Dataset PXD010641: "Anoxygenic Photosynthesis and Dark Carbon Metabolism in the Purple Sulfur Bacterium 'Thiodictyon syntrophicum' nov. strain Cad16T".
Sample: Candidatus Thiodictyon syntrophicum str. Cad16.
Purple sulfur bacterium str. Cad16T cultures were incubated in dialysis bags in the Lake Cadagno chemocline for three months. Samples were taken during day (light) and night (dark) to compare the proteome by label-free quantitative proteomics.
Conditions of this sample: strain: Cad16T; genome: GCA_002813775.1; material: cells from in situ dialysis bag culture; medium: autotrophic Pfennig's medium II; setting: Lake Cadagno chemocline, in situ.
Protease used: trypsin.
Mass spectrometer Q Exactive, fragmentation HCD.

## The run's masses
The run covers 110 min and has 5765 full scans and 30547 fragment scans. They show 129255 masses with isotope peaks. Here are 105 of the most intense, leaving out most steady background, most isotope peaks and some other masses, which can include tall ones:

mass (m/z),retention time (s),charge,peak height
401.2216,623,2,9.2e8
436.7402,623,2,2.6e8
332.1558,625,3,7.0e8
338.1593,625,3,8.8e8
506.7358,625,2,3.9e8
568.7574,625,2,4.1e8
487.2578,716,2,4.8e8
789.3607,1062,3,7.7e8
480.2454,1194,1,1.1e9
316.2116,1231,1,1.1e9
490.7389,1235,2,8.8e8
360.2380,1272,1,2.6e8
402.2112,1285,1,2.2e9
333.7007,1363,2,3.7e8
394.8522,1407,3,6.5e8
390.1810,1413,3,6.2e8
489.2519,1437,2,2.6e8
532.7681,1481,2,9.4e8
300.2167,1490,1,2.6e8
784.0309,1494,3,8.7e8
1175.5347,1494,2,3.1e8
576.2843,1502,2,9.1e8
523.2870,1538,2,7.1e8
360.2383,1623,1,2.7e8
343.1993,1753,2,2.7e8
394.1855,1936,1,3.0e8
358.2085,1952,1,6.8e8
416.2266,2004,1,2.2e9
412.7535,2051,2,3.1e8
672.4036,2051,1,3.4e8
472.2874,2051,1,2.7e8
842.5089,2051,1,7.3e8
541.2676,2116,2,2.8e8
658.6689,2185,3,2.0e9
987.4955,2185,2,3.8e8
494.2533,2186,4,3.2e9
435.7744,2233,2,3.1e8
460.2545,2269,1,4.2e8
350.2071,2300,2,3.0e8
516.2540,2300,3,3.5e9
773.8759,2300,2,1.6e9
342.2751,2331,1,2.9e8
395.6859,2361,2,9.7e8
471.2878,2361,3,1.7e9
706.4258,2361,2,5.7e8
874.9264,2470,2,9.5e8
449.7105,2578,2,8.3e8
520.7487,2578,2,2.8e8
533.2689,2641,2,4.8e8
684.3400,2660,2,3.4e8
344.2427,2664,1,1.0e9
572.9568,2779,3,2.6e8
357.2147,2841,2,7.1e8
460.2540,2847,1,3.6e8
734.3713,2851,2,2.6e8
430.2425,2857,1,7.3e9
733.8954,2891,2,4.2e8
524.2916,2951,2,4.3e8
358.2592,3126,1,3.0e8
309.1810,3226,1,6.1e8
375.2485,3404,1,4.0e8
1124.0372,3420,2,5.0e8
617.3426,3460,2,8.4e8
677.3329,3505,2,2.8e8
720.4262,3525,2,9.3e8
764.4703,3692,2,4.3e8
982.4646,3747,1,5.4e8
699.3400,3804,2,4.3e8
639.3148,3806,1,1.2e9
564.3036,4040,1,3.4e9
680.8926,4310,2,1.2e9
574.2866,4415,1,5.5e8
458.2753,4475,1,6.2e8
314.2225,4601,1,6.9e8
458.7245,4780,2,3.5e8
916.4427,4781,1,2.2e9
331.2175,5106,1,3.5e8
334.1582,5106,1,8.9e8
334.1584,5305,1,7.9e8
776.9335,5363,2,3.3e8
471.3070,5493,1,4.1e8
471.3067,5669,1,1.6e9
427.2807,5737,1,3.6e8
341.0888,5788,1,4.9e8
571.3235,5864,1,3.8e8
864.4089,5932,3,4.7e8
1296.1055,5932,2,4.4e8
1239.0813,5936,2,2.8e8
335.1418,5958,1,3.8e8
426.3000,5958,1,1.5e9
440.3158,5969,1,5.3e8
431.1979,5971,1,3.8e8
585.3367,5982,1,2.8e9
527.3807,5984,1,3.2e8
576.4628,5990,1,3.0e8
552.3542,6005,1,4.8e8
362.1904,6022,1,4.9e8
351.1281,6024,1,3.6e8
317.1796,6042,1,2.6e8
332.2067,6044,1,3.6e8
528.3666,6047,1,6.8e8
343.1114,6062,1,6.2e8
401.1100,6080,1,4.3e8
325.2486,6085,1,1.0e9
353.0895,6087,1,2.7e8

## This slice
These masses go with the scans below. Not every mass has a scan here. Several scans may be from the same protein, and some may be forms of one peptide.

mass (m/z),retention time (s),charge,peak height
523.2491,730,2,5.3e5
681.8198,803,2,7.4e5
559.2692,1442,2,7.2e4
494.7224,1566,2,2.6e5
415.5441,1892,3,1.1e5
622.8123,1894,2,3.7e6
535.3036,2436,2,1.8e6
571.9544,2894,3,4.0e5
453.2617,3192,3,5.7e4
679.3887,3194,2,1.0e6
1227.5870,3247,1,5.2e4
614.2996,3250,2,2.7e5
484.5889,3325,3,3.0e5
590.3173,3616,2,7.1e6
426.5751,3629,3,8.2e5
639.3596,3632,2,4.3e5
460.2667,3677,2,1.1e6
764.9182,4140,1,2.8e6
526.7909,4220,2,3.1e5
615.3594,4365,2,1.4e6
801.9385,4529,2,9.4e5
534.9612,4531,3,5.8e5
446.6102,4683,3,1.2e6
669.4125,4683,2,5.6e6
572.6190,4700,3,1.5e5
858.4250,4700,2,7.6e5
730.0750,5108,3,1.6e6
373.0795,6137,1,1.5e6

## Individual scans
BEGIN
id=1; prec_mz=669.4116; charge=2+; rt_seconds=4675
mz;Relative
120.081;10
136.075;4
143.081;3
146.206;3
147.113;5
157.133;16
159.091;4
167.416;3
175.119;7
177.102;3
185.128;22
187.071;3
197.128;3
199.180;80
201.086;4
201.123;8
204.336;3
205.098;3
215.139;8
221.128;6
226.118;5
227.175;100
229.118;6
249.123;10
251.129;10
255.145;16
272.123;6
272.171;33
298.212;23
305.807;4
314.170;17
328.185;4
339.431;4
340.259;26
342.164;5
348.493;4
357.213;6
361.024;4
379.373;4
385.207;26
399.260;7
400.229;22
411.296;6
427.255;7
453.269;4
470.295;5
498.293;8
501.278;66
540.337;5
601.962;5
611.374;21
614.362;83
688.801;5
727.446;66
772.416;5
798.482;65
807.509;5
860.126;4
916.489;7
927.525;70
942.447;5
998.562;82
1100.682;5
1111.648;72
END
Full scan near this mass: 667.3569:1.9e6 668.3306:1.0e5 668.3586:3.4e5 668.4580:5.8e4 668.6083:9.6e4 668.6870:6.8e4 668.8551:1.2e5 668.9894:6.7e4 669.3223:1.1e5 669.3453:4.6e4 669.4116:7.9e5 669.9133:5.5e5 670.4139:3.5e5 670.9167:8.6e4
What each peak is: y1 +R 175.12 | y2 +P 272.17 | y3 +Q 400.23 | y4 +T 501.28 | y5 +I 614.36 | y6 +L 727.45 | y7 +A 798.48 | y8 +E 927.53 | y9 +A 998.56 | y10 +L 1111.65 | b2 +IL 227.18 | b3 +L 340.26 | b4 +A 411.30 | b5 +E 540.34 | b6 +A 611.37 | y2-17 255.15 | a2 199.18 | int(LA-28) 157.13 | int(LA) 185.13 | int(IT-18) 197.13 | int(AE) 201.09 | int(IT) 215.14 | int(QP) 226.12 | int(AEA) 272.12 | int(LLA) 298.21 | int(LAE) 314.17 | int(LAEA) 385.21 | int(ALIT) 399.26 | int(LLAE) 427.26
Possible identities:
#1 ILLAEALITQPR 0.99

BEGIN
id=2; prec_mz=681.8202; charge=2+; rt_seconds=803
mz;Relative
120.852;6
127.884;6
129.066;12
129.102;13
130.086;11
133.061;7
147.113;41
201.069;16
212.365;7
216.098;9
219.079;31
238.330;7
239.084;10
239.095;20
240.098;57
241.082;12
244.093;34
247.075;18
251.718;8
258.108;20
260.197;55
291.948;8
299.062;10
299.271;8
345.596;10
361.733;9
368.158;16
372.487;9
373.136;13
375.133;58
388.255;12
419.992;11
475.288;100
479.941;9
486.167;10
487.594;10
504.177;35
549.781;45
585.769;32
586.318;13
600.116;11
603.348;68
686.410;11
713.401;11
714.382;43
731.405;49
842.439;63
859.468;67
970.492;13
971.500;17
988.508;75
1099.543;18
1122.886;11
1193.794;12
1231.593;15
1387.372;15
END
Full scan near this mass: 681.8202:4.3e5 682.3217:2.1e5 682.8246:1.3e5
What each peak is: y1 +K 147.11 | y2 +L 260.20 | y3 +Q 388.26 | y4 +S 475.29 | y5 +Q 603.35 | y6 +Q 731.41 | y7 +Q 859.47 | y8 +E 988.51 | y10 +DQ 1231.59 | b2 +MD 247.08 | b3 +Q 375.13 | b4 +E 504.18 | y1-18 129.10 | y1-17 130.09 | y5-17 586.32 | y6-18 713.40 | y6-17 714.38 | y7-17 842.44 | y8-18 970.49 | y9-17 1099.54 | y9-18^2 549.78 | b4-18 486.17 | a2 219.08 | int(QS) 216.10 | int(QE-18) 240.10 | int(DQ) 244.09 | int(QE) 258.11 | int(DQE) 373.14
Possible identities:
#1 MDQEQQQSQLK 0.99

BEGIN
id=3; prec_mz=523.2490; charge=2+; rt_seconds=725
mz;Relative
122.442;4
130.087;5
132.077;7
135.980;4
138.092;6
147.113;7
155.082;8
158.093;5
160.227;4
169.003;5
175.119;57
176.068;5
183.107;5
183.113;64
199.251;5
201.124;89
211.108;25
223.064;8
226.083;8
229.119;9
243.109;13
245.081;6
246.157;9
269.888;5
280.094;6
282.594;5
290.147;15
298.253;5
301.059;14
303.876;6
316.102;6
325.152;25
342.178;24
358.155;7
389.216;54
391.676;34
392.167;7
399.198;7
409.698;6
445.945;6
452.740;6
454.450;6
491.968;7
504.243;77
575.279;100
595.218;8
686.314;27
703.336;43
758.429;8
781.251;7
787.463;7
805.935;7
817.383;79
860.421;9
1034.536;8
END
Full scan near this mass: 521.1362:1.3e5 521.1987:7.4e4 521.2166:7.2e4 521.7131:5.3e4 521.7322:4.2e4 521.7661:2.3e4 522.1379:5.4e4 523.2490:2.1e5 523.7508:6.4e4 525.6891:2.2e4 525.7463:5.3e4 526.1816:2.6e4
What each peak is: y1 +R 175.12 | y2 +D 290.15 | y3 +V 389.22 | y4 +D 504.24 | y5 +A 575.28 | y6 +Q 703.34 | y7 +N 817.38 | b2 +EV 229.12 | y1-17 158.09 | y6-17 686.31 | b2-18 211.11 | b3-18 325.15 | a2 201.12 | int(NQ) 243.11 | int(VNQ) 342.18
Possible identities:
#1 EVNQADVDR 0.99

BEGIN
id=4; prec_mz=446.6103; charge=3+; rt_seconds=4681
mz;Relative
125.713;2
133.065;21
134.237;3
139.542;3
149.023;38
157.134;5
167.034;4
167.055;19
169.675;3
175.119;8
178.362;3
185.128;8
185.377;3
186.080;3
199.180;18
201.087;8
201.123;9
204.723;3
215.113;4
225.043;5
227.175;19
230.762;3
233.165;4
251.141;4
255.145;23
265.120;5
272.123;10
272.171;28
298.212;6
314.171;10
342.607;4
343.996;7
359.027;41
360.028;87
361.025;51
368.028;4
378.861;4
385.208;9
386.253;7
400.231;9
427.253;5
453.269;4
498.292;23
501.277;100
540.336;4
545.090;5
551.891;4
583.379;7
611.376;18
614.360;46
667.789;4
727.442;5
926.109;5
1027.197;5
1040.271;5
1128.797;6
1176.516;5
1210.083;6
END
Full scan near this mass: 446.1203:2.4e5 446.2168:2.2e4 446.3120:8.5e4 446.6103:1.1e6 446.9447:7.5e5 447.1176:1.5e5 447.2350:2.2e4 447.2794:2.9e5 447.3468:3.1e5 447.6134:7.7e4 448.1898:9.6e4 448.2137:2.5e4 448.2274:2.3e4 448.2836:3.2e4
Same neutral mass as scan 1, at another charge and at about the same time. Recurring here: scan 1's b5, b6, y1, y2, y3, y4, y5 and y6.
What each peak is: y1 +R 175.12 | y2 +P 272.17 | y3 +Q 400.23 | y4 +T 501.28 | y4^2 251.14 | y5 +I 614.36 | y6 +L 727.44 | b2 +IL 227.18 | b5 +LAE 540.34 | b6 +A 611.38 | y2-17 255.15 | a2 199.18 | a6 583.38 | int(AEA) 272.12 | int(LLA) 298.21 | int(LAE) 314.17 | int(LAEA) 385.21 | int(LLAE) 427.25
Possible identities:
#1 ILLAEALITQPR 0.99

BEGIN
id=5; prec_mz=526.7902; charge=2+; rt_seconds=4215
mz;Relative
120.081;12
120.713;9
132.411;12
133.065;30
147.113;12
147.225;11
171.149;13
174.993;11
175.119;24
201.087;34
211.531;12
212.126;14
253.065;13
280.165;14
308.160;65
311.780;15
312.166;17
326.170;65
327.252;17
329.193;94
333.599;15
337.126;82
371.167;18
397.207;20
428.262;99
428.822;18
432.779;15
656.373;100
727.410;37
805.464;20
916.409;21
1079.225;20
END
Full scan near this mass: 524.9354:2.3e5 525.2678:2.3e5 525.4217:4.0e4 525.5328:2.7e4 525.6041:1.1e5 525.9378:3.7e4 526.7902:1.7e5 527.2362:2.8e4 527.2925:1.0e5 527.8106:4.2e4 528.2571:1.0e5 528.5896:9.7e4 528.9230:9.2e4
What each peak is: y1 +R 175.12 | y3 +GP 329.19 | y4 +V 428.26 | y6 +EV 656.37 | y7 +A 727.41 | b3 +[Gln->pyro-Glu]-QTL 326.17 | b4 +A 397.21 | y3-17 312.17 | b3-18 308.16 | int(AE) 201.09
Possible identities:
#1 [Gln->pyro-Glu]-QTLAEVVGPR 0.99

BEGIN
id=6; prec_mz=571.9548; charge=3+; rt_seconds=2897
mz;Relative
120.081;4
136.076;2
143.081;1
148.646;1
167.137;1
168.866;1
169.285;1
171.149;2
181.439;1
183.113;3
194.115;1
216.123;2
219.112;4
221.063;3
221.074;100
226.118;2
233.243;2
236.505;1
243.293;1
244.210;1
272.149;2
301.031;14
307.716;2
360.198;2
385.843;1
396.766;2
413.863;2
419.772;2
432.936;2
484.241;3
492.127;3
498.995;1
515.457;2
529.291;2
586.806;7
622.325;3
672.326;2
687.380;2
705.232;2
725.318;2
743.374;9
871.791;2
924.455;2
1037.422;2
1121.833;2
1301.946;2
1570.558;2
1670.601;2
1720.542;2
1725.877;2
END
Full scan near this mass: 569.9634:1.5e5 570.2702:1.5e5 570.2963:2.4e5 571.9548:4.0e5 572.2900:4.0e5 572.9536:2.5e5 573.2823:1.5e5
What each peak is: y3 +NAR 360.20 | y6 +VLD 687.38 | y9^2 +VDR 529.29 | y10^2 +D 586.81 | y11^2 +A 622.33 | y13^2 +NQ 743.37
Possible identities:
#1 EVNQADVDRVLDNAR 0.90

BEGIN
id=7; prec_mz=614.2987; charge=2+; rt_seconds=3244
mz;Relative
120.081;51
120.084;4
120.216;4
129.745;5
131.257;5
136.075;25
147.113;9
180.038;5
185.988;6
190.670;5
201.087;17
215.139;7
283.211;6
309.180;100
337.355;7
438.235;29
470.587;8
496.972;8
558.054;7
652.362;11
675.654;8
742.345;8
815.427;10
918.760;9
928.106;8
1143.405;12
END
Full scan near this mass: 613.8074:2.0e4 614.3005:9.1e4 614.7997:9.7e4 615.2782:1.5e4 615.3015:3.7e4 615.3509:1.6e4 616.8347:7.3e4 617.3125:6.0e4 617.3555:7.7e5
What each peak is: y1 +K 147.11 | y3 +YQ 438.24 | y5 +TI 652.36 | y6 +Y 815.43 | imm. Y 136.08
Possible identities:
#1 [Gln->pyro-Glu]-QTAEYTIYQK 0.90

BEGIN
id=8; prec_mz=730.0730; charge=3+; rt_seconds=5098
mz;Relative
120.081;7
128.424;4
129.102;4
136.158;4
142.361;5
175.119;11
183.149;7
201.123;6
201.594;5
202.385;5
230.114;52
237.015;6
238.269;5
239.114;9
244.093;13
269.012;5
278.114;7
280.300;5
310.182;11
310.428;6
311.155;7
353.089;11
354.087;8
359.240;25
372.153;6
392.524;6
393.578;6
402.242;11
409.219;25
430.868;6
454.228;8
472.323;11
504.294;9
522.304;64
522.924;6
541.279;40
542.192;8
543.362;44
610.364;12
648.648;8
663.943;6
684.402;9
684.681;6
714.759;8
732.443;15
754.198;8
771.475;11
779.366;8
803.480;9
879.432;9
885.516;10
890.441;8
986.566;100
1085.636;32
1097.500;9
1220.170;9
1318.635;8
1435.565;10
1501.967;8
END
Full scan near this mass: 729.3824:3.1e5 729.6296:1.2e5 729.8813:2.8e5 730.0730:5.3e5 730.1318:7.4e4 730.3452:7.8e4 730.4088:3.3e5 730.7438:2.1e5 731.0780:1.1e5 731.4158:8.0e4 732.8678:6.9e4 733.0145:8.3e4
What each peak is: y1 +R 175.12 | y3 +AL 359.24 | y4 +L 472.32 | y5 +A 543.36 | y7 +DI 771.48 | y8 +N 885.52 | y9 +T 986.57 | y10 +V 1085.64 | b2 +HT 239.11 | b4 +AV 409.22 | b5 +I 522.30 | b6^2 +P 310.18 | b7 +I 732.44 | b8 +A 803.48 | b8^2 402.24 | b5-18 504.29 | int(VT) 201.12 | int(DQ) 244.09 | int(AGDQ) 372.15 | int(PIAGD) 454.23
Possible identities:
#1 HTAVIPIAGDQVTNDIALALR 0.99

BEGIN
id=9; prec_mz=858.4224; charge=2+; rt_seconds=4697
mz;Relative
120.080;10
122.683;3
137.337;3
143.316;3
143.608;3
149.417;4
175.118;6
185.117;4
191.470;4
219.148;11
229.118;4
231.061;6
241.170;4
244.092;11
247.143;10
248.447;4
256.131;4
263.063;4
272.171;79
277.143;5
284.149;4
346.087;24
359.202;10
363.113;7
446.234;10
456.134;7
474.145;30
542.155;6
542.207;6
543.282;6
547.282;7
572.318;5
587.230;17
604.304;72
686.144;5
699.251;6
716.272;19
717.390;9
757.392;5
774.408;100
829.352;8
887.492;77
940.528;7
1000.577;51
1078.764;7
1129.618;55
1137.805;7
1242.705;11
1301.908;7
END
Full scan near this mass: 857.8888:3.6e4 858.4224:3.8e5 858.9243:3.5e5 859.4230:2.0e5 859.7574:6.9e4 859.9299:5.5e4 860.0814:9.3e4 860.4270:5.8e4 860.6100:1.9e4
What each peak is: y1 +R 175.12 | y3 +PS 359.20 | y4 +S 446.23 | y5 +T 547.28 | y6 +G 604.30 | y7 +I 717.39 | y8 +G 774.41 | y9 +I 887.49 | y10 +I 1000.58 | y11 +E 1129.62 | y12 +I 1242.71 | b2 +DD 231.06 | b3 +D 346.09 | b4 +Q 474.15 | b5 +I 587.23 | b6 +E 716.27 | b7 +I 829.35 | b4-18 456.13 | b6-17 699.25 | int(DQ) 244.09
Possible identities:
#1 DDDQIEIIGIGTSPSR 0.90

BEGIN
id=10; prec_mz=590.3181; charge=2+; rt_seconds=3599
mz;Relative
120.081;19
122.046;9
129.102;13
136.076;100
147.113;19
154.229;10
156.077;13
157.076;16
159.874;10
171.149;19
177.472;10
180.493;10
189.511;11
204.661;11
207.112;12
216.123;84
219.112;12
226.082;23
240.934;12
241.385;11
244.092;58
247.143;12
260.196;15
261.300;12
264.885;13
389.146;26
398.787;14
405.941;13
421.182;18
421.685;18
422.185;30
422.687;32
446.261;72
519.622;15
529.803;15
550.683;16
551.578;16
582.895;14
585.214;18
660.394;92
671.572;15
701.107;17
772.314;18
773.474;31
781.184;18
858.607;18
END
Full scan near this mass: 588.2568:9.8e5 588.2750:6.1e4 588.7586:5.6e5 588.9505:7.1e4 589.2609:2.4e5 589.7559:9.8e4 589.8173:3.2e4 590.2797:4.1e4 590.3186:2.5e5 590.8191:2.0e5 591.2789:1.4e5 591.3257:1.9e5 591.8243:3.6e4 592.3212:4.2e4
What each peak is: y1 +K 147.11 | y2 +I 260.20 | y4 +GE 446.26 | y6 +TI 660.39 | y7 +L 773.47 | b2 +EN 244.09 | y1-18 129.10 | b2-18 226.08 | b3-18 389.15 | imm. Y 136.08
Possible identities:
#1 ENYLTIGEIK 0.99

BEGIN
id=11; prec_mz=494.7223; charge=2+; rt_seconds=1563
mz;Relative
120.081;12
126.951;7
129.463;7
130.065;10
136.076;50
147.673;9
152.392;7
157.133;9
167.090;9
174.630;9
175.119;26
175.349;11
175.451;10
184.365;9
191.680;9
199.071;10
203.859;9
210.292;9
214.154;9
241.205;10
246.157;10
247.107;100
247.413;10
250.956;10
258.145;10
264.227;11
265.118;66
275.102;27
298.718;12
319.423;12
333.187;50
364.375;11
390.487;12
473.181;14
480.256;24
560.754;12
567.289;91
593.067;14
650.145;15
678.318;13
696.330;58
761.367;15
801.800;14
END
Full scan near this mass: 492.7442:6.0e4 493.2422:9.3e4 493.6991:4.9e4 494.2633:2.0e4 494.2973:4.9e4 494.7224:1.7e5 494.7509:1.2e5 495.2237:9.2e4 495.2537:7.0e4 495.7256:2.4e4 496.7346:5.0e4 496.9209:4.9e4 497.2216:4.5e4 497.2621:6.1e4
What each peak is: y1 +R 175.12 | y2 +A 246.16 | y3 +S 333.19 | y4 +F 480.26 | y5 +S 567.29 | y6 +E 696.33 | y6-18 678.32 | b2-18 275.10 | a2 265.12 | imm. F 120.08 | imm. Y 136.08
Possible identities:
#1 EYESFSAR 0.99

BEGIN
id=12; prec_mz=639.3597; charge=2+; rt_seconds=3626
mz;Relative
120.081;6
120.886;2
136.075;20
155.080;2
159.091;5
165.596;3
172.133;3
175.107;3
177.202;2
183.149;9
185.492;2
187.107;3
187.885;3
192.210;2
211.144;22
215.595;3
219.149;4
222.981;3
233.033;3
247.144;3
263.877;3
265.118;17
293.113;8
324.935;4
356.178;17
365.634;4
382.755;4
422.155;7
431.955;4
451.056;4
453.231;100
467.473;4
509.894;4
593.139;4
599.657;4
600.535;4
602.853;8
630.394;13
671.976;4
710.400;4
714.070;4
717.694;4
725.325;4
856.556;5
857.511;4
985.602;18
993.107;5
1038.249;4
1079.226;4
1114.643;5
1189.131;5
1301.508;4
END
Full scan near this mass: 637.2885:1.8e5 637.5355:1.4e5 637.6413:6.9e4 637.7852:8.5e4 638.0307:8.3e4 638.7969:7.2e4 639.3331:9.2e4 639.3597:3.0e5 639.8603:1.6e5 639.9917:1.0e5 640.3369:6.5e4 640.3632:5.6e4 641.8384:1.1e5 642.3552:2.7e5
What each peak is: y5 630.39 | y7 +LL 856.56 | y8 +E 985.60 | y9 +E 1114.64 | b2 +YE 293.11 | b3 +E 422.16 | a2 265.12 | imm. Y 136.08
Possible identities:
#1 YEELLDLVRK 0.90

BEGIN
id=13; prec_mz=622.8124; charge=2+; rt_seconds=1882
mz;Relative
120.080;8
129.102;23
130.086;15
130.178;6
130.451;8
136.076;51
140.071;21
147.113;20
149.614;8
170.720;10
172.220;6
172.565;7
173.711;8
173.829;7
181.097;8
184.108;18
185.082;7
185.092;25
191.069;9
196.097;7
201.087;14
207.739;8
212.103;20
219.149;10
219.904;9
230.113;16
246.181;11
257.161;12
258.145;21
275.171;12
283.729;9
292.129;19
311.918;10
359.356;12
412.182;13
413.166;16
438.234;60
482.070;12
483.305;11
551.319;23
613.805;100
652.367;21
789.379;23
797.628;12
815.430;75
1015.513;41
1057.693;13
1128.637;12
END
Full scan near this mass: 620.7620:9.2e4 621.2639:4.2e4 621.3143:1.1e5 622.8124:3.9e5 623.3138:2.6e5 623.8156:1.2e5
Against scan 7, this peptide measures about 17.03 Da heavier. Recurring here: that scan's y1, y3, y5 and y6.
What each peak is: y1 +K 147.11 | y2 +Q 275.17 | y3 +Y 438.23 | y4 +I 551.32 | y5 +T 652.37 | y6 +Y 815.43 | y8 +AE 1015.51 | b2 +QT 230.11 | y1-18 129.10 | y1-17 130.09 | y2-18 257.16 | y2-17 258.15 | b2-18 212.10 | b4-18 412.18 | b4-17 413.17 | b7-18 789.38 | precursor-18^2 613.81 | int(AE) 201.09 | int(YQ) 292.13 | imm. Y 136.08
Possible identities:
#1 QTAEYTIYQK 0.99

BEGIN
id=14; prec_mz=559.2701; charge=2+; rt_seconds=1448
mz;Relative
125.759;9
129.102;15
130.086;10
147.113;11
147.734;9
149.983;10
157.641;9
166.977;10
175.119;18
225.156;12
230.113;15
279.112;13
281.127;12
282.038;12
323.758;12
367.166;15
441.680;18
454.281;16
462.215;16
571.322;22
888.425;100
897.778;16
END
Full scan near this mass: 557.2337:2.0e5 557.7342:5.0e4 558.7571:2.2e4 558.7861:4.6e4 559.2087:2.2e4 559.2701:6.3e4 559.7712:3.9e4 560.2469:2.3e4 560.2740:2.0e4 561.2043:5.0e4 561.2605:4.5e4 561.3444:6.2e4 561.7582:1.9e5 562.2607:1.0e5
What each peak is: y1 +R 175.12 | y5 571.32 | y8 +GEM 888.43 | b2 +TQ 230.11
Possible identities:
#1 TQGEMPEAVR 0.70

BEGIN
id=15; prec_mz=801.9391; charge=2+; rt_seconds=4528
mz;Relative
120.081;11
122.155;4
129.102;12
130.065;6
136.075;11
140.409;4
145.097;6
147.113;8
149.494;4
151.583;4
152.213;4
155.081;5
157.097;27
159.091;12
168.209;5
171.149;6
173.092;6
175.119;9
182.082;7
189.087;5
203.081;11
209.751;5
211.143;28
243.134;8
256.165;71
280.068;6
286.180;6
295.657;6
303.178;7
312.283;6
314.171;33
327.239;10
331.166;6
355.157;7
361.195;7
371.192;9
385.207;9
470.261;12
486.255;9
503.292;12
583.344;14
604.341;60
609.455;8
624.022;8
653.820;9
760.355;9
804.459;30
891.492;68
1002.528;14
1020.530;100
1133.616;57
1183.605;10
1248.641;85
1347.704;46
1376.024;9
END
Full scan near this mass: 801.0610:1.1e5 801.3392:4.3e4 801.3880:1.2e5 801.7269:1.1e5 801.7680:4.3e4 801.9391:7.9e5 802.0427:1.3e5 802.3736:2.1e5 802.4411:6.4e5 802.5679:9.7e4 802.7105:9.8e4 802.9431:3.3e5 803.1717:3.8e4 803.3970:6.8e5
What each peak is: y1 +R 175.12 | y2 +Q 303.18 | y4 +SI 503.29 | y5 +T 604.34 | y7 +TV 804.46 | y8 +S 891.49 | y9 +E 1020.53 | y10 +I 1133.62 | y11 +D 1248.64 | y12 +V 1347.70 | b2 +GV 157.10 | b3 +V 256.17 | b5 +VD 470.26 | b6 +I 583.34 | y9-18 1002.53 | a2 129.10 | int(ST) 189.09 | int(IE) 243.13 | int(VVD) 314.17
Possible identities:
#1 GVVVDIESTVTSIQR 0.99

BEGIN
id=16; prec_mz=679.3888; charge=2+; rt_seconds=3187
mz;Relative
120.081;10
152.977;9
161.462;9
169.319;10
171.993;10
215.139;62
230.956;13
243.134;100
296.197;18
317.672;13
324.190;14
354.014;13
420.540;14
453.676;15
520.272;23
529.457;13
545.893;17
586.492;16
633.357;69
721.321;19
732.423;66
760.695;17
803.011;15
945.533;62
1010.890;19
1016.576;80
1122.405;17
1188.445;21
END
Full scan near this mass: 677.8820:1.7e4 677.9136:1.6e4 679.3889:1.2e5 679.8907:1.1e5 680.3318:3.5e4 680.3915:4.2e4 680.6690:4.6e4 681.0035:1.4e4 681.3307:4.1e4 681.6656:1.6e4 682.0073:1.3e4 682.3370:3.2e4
What each peak is: y6 520.27 | y7 +L 633.36 | y8 +V 732.42 | y11 +GGV 945.53 | y12 +A 1016.58 | b2 +EL 243.13 | b3-18 324.19 | a2 215.14
Possible identities:
#1 ELVAGGVVLTGGSAK 0.90

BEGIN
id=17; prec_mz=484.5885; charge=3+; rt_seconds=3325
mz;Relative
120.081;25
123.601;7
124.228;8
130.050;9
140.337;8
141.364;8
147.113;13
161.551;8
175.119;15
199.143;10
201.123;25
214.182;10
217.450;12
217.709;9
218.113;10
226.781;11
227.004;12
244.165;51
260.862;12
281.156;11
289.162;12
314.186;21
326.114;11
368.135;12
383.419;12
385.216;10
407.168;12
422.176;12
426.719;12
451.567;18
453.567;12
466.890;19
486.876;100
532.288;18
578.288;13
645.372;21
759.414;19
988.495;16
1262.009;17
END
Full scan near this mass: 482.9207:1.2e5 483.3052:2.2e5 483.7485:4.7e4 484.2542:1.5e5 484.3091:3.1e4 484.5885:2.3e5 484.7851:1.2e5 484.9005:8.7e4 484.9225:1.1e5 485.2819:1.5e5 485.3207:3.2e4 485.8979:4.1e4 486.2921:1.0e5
What each peak is: no ion series assigned
Possible identities: no reliable match

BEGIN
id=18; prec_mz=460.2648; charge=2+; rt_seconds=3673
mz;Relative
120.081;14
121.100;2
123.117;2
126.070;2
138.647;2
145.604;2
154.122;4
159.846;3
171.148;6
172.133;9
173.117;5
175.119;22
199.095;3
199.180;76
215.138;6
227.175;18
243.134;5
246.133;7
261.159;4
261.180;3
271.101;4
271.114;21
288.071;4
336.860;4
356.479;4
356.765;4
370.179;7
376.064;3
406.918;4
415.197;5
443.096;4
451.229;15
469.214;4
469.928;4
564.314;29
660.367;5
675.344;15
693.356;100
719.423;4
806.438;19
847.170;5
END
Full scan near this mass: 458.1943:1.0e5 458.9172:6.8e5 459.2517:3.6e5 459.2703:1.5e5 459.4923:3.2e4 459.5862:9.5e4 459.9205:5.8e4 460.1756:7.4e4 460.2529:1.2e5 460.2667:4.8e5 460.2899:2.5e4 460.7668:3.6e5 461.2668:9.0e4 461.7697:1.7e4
What each peak is: y1 +R 175.12 | y3 +FE 451.23 | y4 +I 564.31 | y5 +E 693.36 | y6 +I 806.44 | b2 +LI 227.18 | y5-18 675.34 | a2 199.18 | int(IE-28) 215.14 | int(IE) 243.13 | int(IF) 261.16 | imm. F 120.08
Possible identities:
#1 LIEIFER 0.99

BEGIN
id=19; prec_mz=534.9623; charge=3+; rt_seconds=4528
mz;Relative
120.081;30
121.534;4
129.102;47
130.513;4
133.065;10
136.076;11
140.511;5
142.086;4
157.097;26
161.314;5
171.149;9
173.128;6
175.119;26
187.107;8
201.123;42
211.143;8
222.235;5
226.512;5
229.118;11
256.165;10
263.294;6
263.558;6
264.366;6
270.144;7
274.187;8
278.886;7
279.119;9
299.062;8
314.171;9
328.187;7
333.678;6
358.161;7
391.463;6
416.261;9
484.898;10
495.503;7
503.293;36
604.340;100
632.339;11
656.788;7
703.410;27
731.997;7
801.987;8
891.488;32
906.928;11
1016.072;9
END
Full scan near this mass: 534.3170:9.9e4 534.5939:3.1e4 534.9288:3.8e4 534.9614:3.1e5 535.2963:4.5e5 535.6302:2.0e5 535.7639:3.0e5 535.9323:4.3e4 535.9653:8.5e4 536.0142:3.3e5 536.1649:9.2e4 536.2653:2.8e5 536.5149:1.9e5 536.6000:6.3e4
Same neutral mass as scan 15, in a different charge state and at about the same time. The peaks in common include scan 15's b2, b3, y1, y4, y5 and y8.
What each peak is: y1 +R 175.12 | y3 +IQ 416.26 | y4 +S 503.29 | y5 +T 604.34 | y6 +V 703.41 | y8 +ST 891.49 | b2 +GV 157.10 | b3 +V 256.17 | a2 129.10 | int(TV-28) 173.13 | int(TV) 201.12 | int(DI) 229.12 | int(VVD) 314.17 | int(VDI) 328.19 | int(DIE) 358.16
Possible identities:
#1 GVVVDIESTVTSIQR 0.99

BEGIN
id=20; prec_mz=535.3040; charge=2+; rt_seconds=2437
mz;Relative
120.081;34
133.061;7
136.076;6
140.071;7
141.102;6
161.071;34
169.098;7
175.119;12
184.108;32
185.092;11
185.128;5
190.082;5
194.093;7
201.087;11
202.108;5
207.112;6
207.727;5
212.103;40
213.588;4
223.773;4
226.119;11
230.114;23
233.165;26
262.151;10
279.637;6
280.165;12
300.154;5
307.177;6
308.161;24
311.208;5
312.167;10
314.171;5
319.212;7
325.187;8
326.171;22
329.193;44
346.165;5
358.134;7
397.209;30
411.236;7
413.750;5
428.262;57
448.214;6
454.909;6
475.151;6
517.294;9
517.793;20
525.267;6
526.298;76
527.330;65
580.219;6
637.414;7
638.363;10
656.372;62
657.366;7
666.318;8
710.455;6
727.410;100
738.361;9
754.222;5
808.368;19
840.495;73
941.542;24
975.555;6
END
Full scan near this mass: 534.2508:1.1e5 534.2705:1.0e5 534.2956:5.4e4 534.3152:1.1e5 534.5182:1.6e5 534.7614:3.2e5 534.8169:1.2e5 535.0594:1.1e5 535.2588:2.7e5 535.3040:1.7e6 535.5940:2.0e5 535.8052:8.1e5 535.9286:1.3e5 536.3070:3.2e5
Against scan 5, the neutral mass is about 17.03 Da heavier. Shared peaks include scan 5's y1, y3, y4, y6 and y7.
What each peak is: y1 +R 175.12 | y3 +GP 329.19 | y4 +V 428.26 | y5 +V 527.33 | y6 +E 656.37 | y7 +A 727.41 | y8 +L 840.50 | y9 +T 941.54 | b2 +QT 230.11 | y3-17 312.17 | y4-17 411.24 | y6-18 638.36 | b2-18 212.10 | b3-18 325.19 | b3-17 326.17 | b4-17 397.21 | b5-18 525.27 | precursor-18^2 526.30 | int(LA) 185.13 | int(AE) 201.09 | int(AEV) 300.15 | int(LAE) 314.17
Possible identities:
#1 QTLAEVVGPR 0.99

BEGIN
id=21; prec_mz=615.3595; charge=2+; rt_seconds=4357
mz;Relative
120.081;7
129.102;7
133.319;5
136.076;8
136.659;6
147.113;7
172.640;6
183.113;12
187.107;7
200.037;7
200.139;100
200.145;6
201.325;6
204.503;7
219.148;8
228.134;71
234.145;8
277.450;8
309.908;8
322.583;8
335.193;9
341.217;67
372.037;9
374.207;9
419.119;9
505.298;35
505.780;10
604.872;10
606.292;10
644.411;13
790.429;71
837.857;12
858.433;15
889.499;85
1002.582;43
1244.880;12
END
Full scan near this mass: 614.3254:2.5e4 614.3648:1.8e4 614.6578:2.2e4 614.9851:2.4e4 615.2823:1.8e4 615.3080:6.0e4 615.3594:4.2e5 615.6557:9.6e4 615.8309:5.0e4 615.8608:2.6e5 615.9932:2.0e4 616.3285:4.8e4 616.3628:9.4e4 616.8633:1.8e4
What each peak is: y1 +K 147.11 | y2 +S 234.15 | y3 +T 335.19 | y5 +IG 505.30 | y8 +GLD 790.43 | y9 +V 889.50 | y10 +L 1002.58 | b2 +NL 228.13 | b3 +L 341.22 | y1-18 129.10 | y4-18 374.21 | a2 200.14
Possible identities:
#1 NLLVGLDIGTSK 0.99

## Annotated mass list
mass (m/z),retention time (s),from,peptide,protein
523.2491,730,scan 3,EVNQADVDR,ftsA
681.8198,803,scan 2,MDQEQQQSQLK,rpoD
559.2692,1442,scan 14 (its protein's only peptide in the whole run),TQGEMPEAVR (uncertain),"Arsenical pump-driving ATPase (A0A2K8UI26), if the peptide is right (rests on one peptide)"
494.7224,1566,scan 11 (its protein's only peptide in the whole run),EYESFSAR,Phytochrome sensor protein (A0A2K8U2Z0) (rests on one peptide)
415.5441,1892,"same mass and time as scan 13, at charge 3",QTAEYTIYQK,Uncharacterized protein (A0A2K8UEZ9)
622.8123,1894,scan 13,QTAEYTIYQK,Uncharacterized protein (A0A2K8UEZ9)
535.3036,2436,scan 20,QTLAEVVGPR,ftsA
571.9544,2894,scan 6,EVNQADVDRVLDNAR,ftsA
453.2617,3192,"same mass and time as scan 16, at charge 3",ELVAGGVVLTGGSAK,ftsA
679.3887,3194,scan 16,ELVAGGVVLTGGSAK,ftsA
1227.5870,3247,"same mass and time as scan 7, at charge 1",[Gln->pyro-Glu]-QTAEYTIYQK,Uncharacterized protein (A0A2K8UEZ9)
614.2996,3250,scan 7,[Gln->pyro-Glu]-QTAEYTIYQK,Uncharacterized protein (A0A2K8UEZ9)
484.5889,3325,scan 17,unlabelled,-
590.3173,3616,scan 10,ENYLTIGEIK,rpoD
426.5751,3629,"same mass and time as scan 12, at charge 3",YEELLDLVRK,ftsA
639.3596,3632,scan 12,YEELLDLVRK,ftsA
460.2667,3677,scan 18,LIEIFER,rpoD
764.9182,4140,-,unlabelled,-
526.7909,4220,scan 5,[Gln->pyro-Glu]-QTLAEVVGPR,ftsA
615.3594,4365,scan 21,NLLVGLDIGTSK,ftsA
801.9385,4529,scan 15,GVVVDIESTVTSIQR,ftsA
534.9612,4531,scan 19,GVVVDIESTVTSIQR,ftsA
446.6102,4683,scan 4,ILLAEALITQPR,Uncharacterized protein (A0A2K8UEZ9)
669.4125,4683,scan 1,ILLAEALITQPR,Uncharacterized protein (A0A2K8UEZ9)
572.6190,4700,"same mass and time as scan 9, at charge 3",DDDQIEIIGIGTSPSR,ftsA
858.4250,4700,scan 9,DDDQIEIIGIGTSPSR,ftsA
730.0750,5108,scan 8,HTAVIPIAGDQVTNDIALALR,ftsA
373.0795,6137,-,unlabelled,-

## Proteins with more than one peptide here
- Scans 1, 4, 7 and 13: 2 peptides of Uncharacterized protein (THSYN_26420, A0A2K8UEZ9, Candidatus Thiodictyon). These scans cover residues 6-15 and 37-48 of its 67 residues.
- Scans 2, 10 and 18: 3 peptides of RNA polymerase sigma factor RpoD (rpoD, A0A2K8UC41, Candidatus Thiodictyon). These scans cover residues 1-11, 146-152 and 360-369 of its 624 residues.
- Scans 3, 5, 6, 8, 9, 12, 15, 16, 19, 20 and 21: 9 peptides of Cell division protein FtsA (ftsA, A0A2K8U3F7, Candidatus Thiodictyon). These scans cover residues 8-19, 29-44, 49-63, 103-117, 228-248, 291-310 and 319-333 of its 411 residues.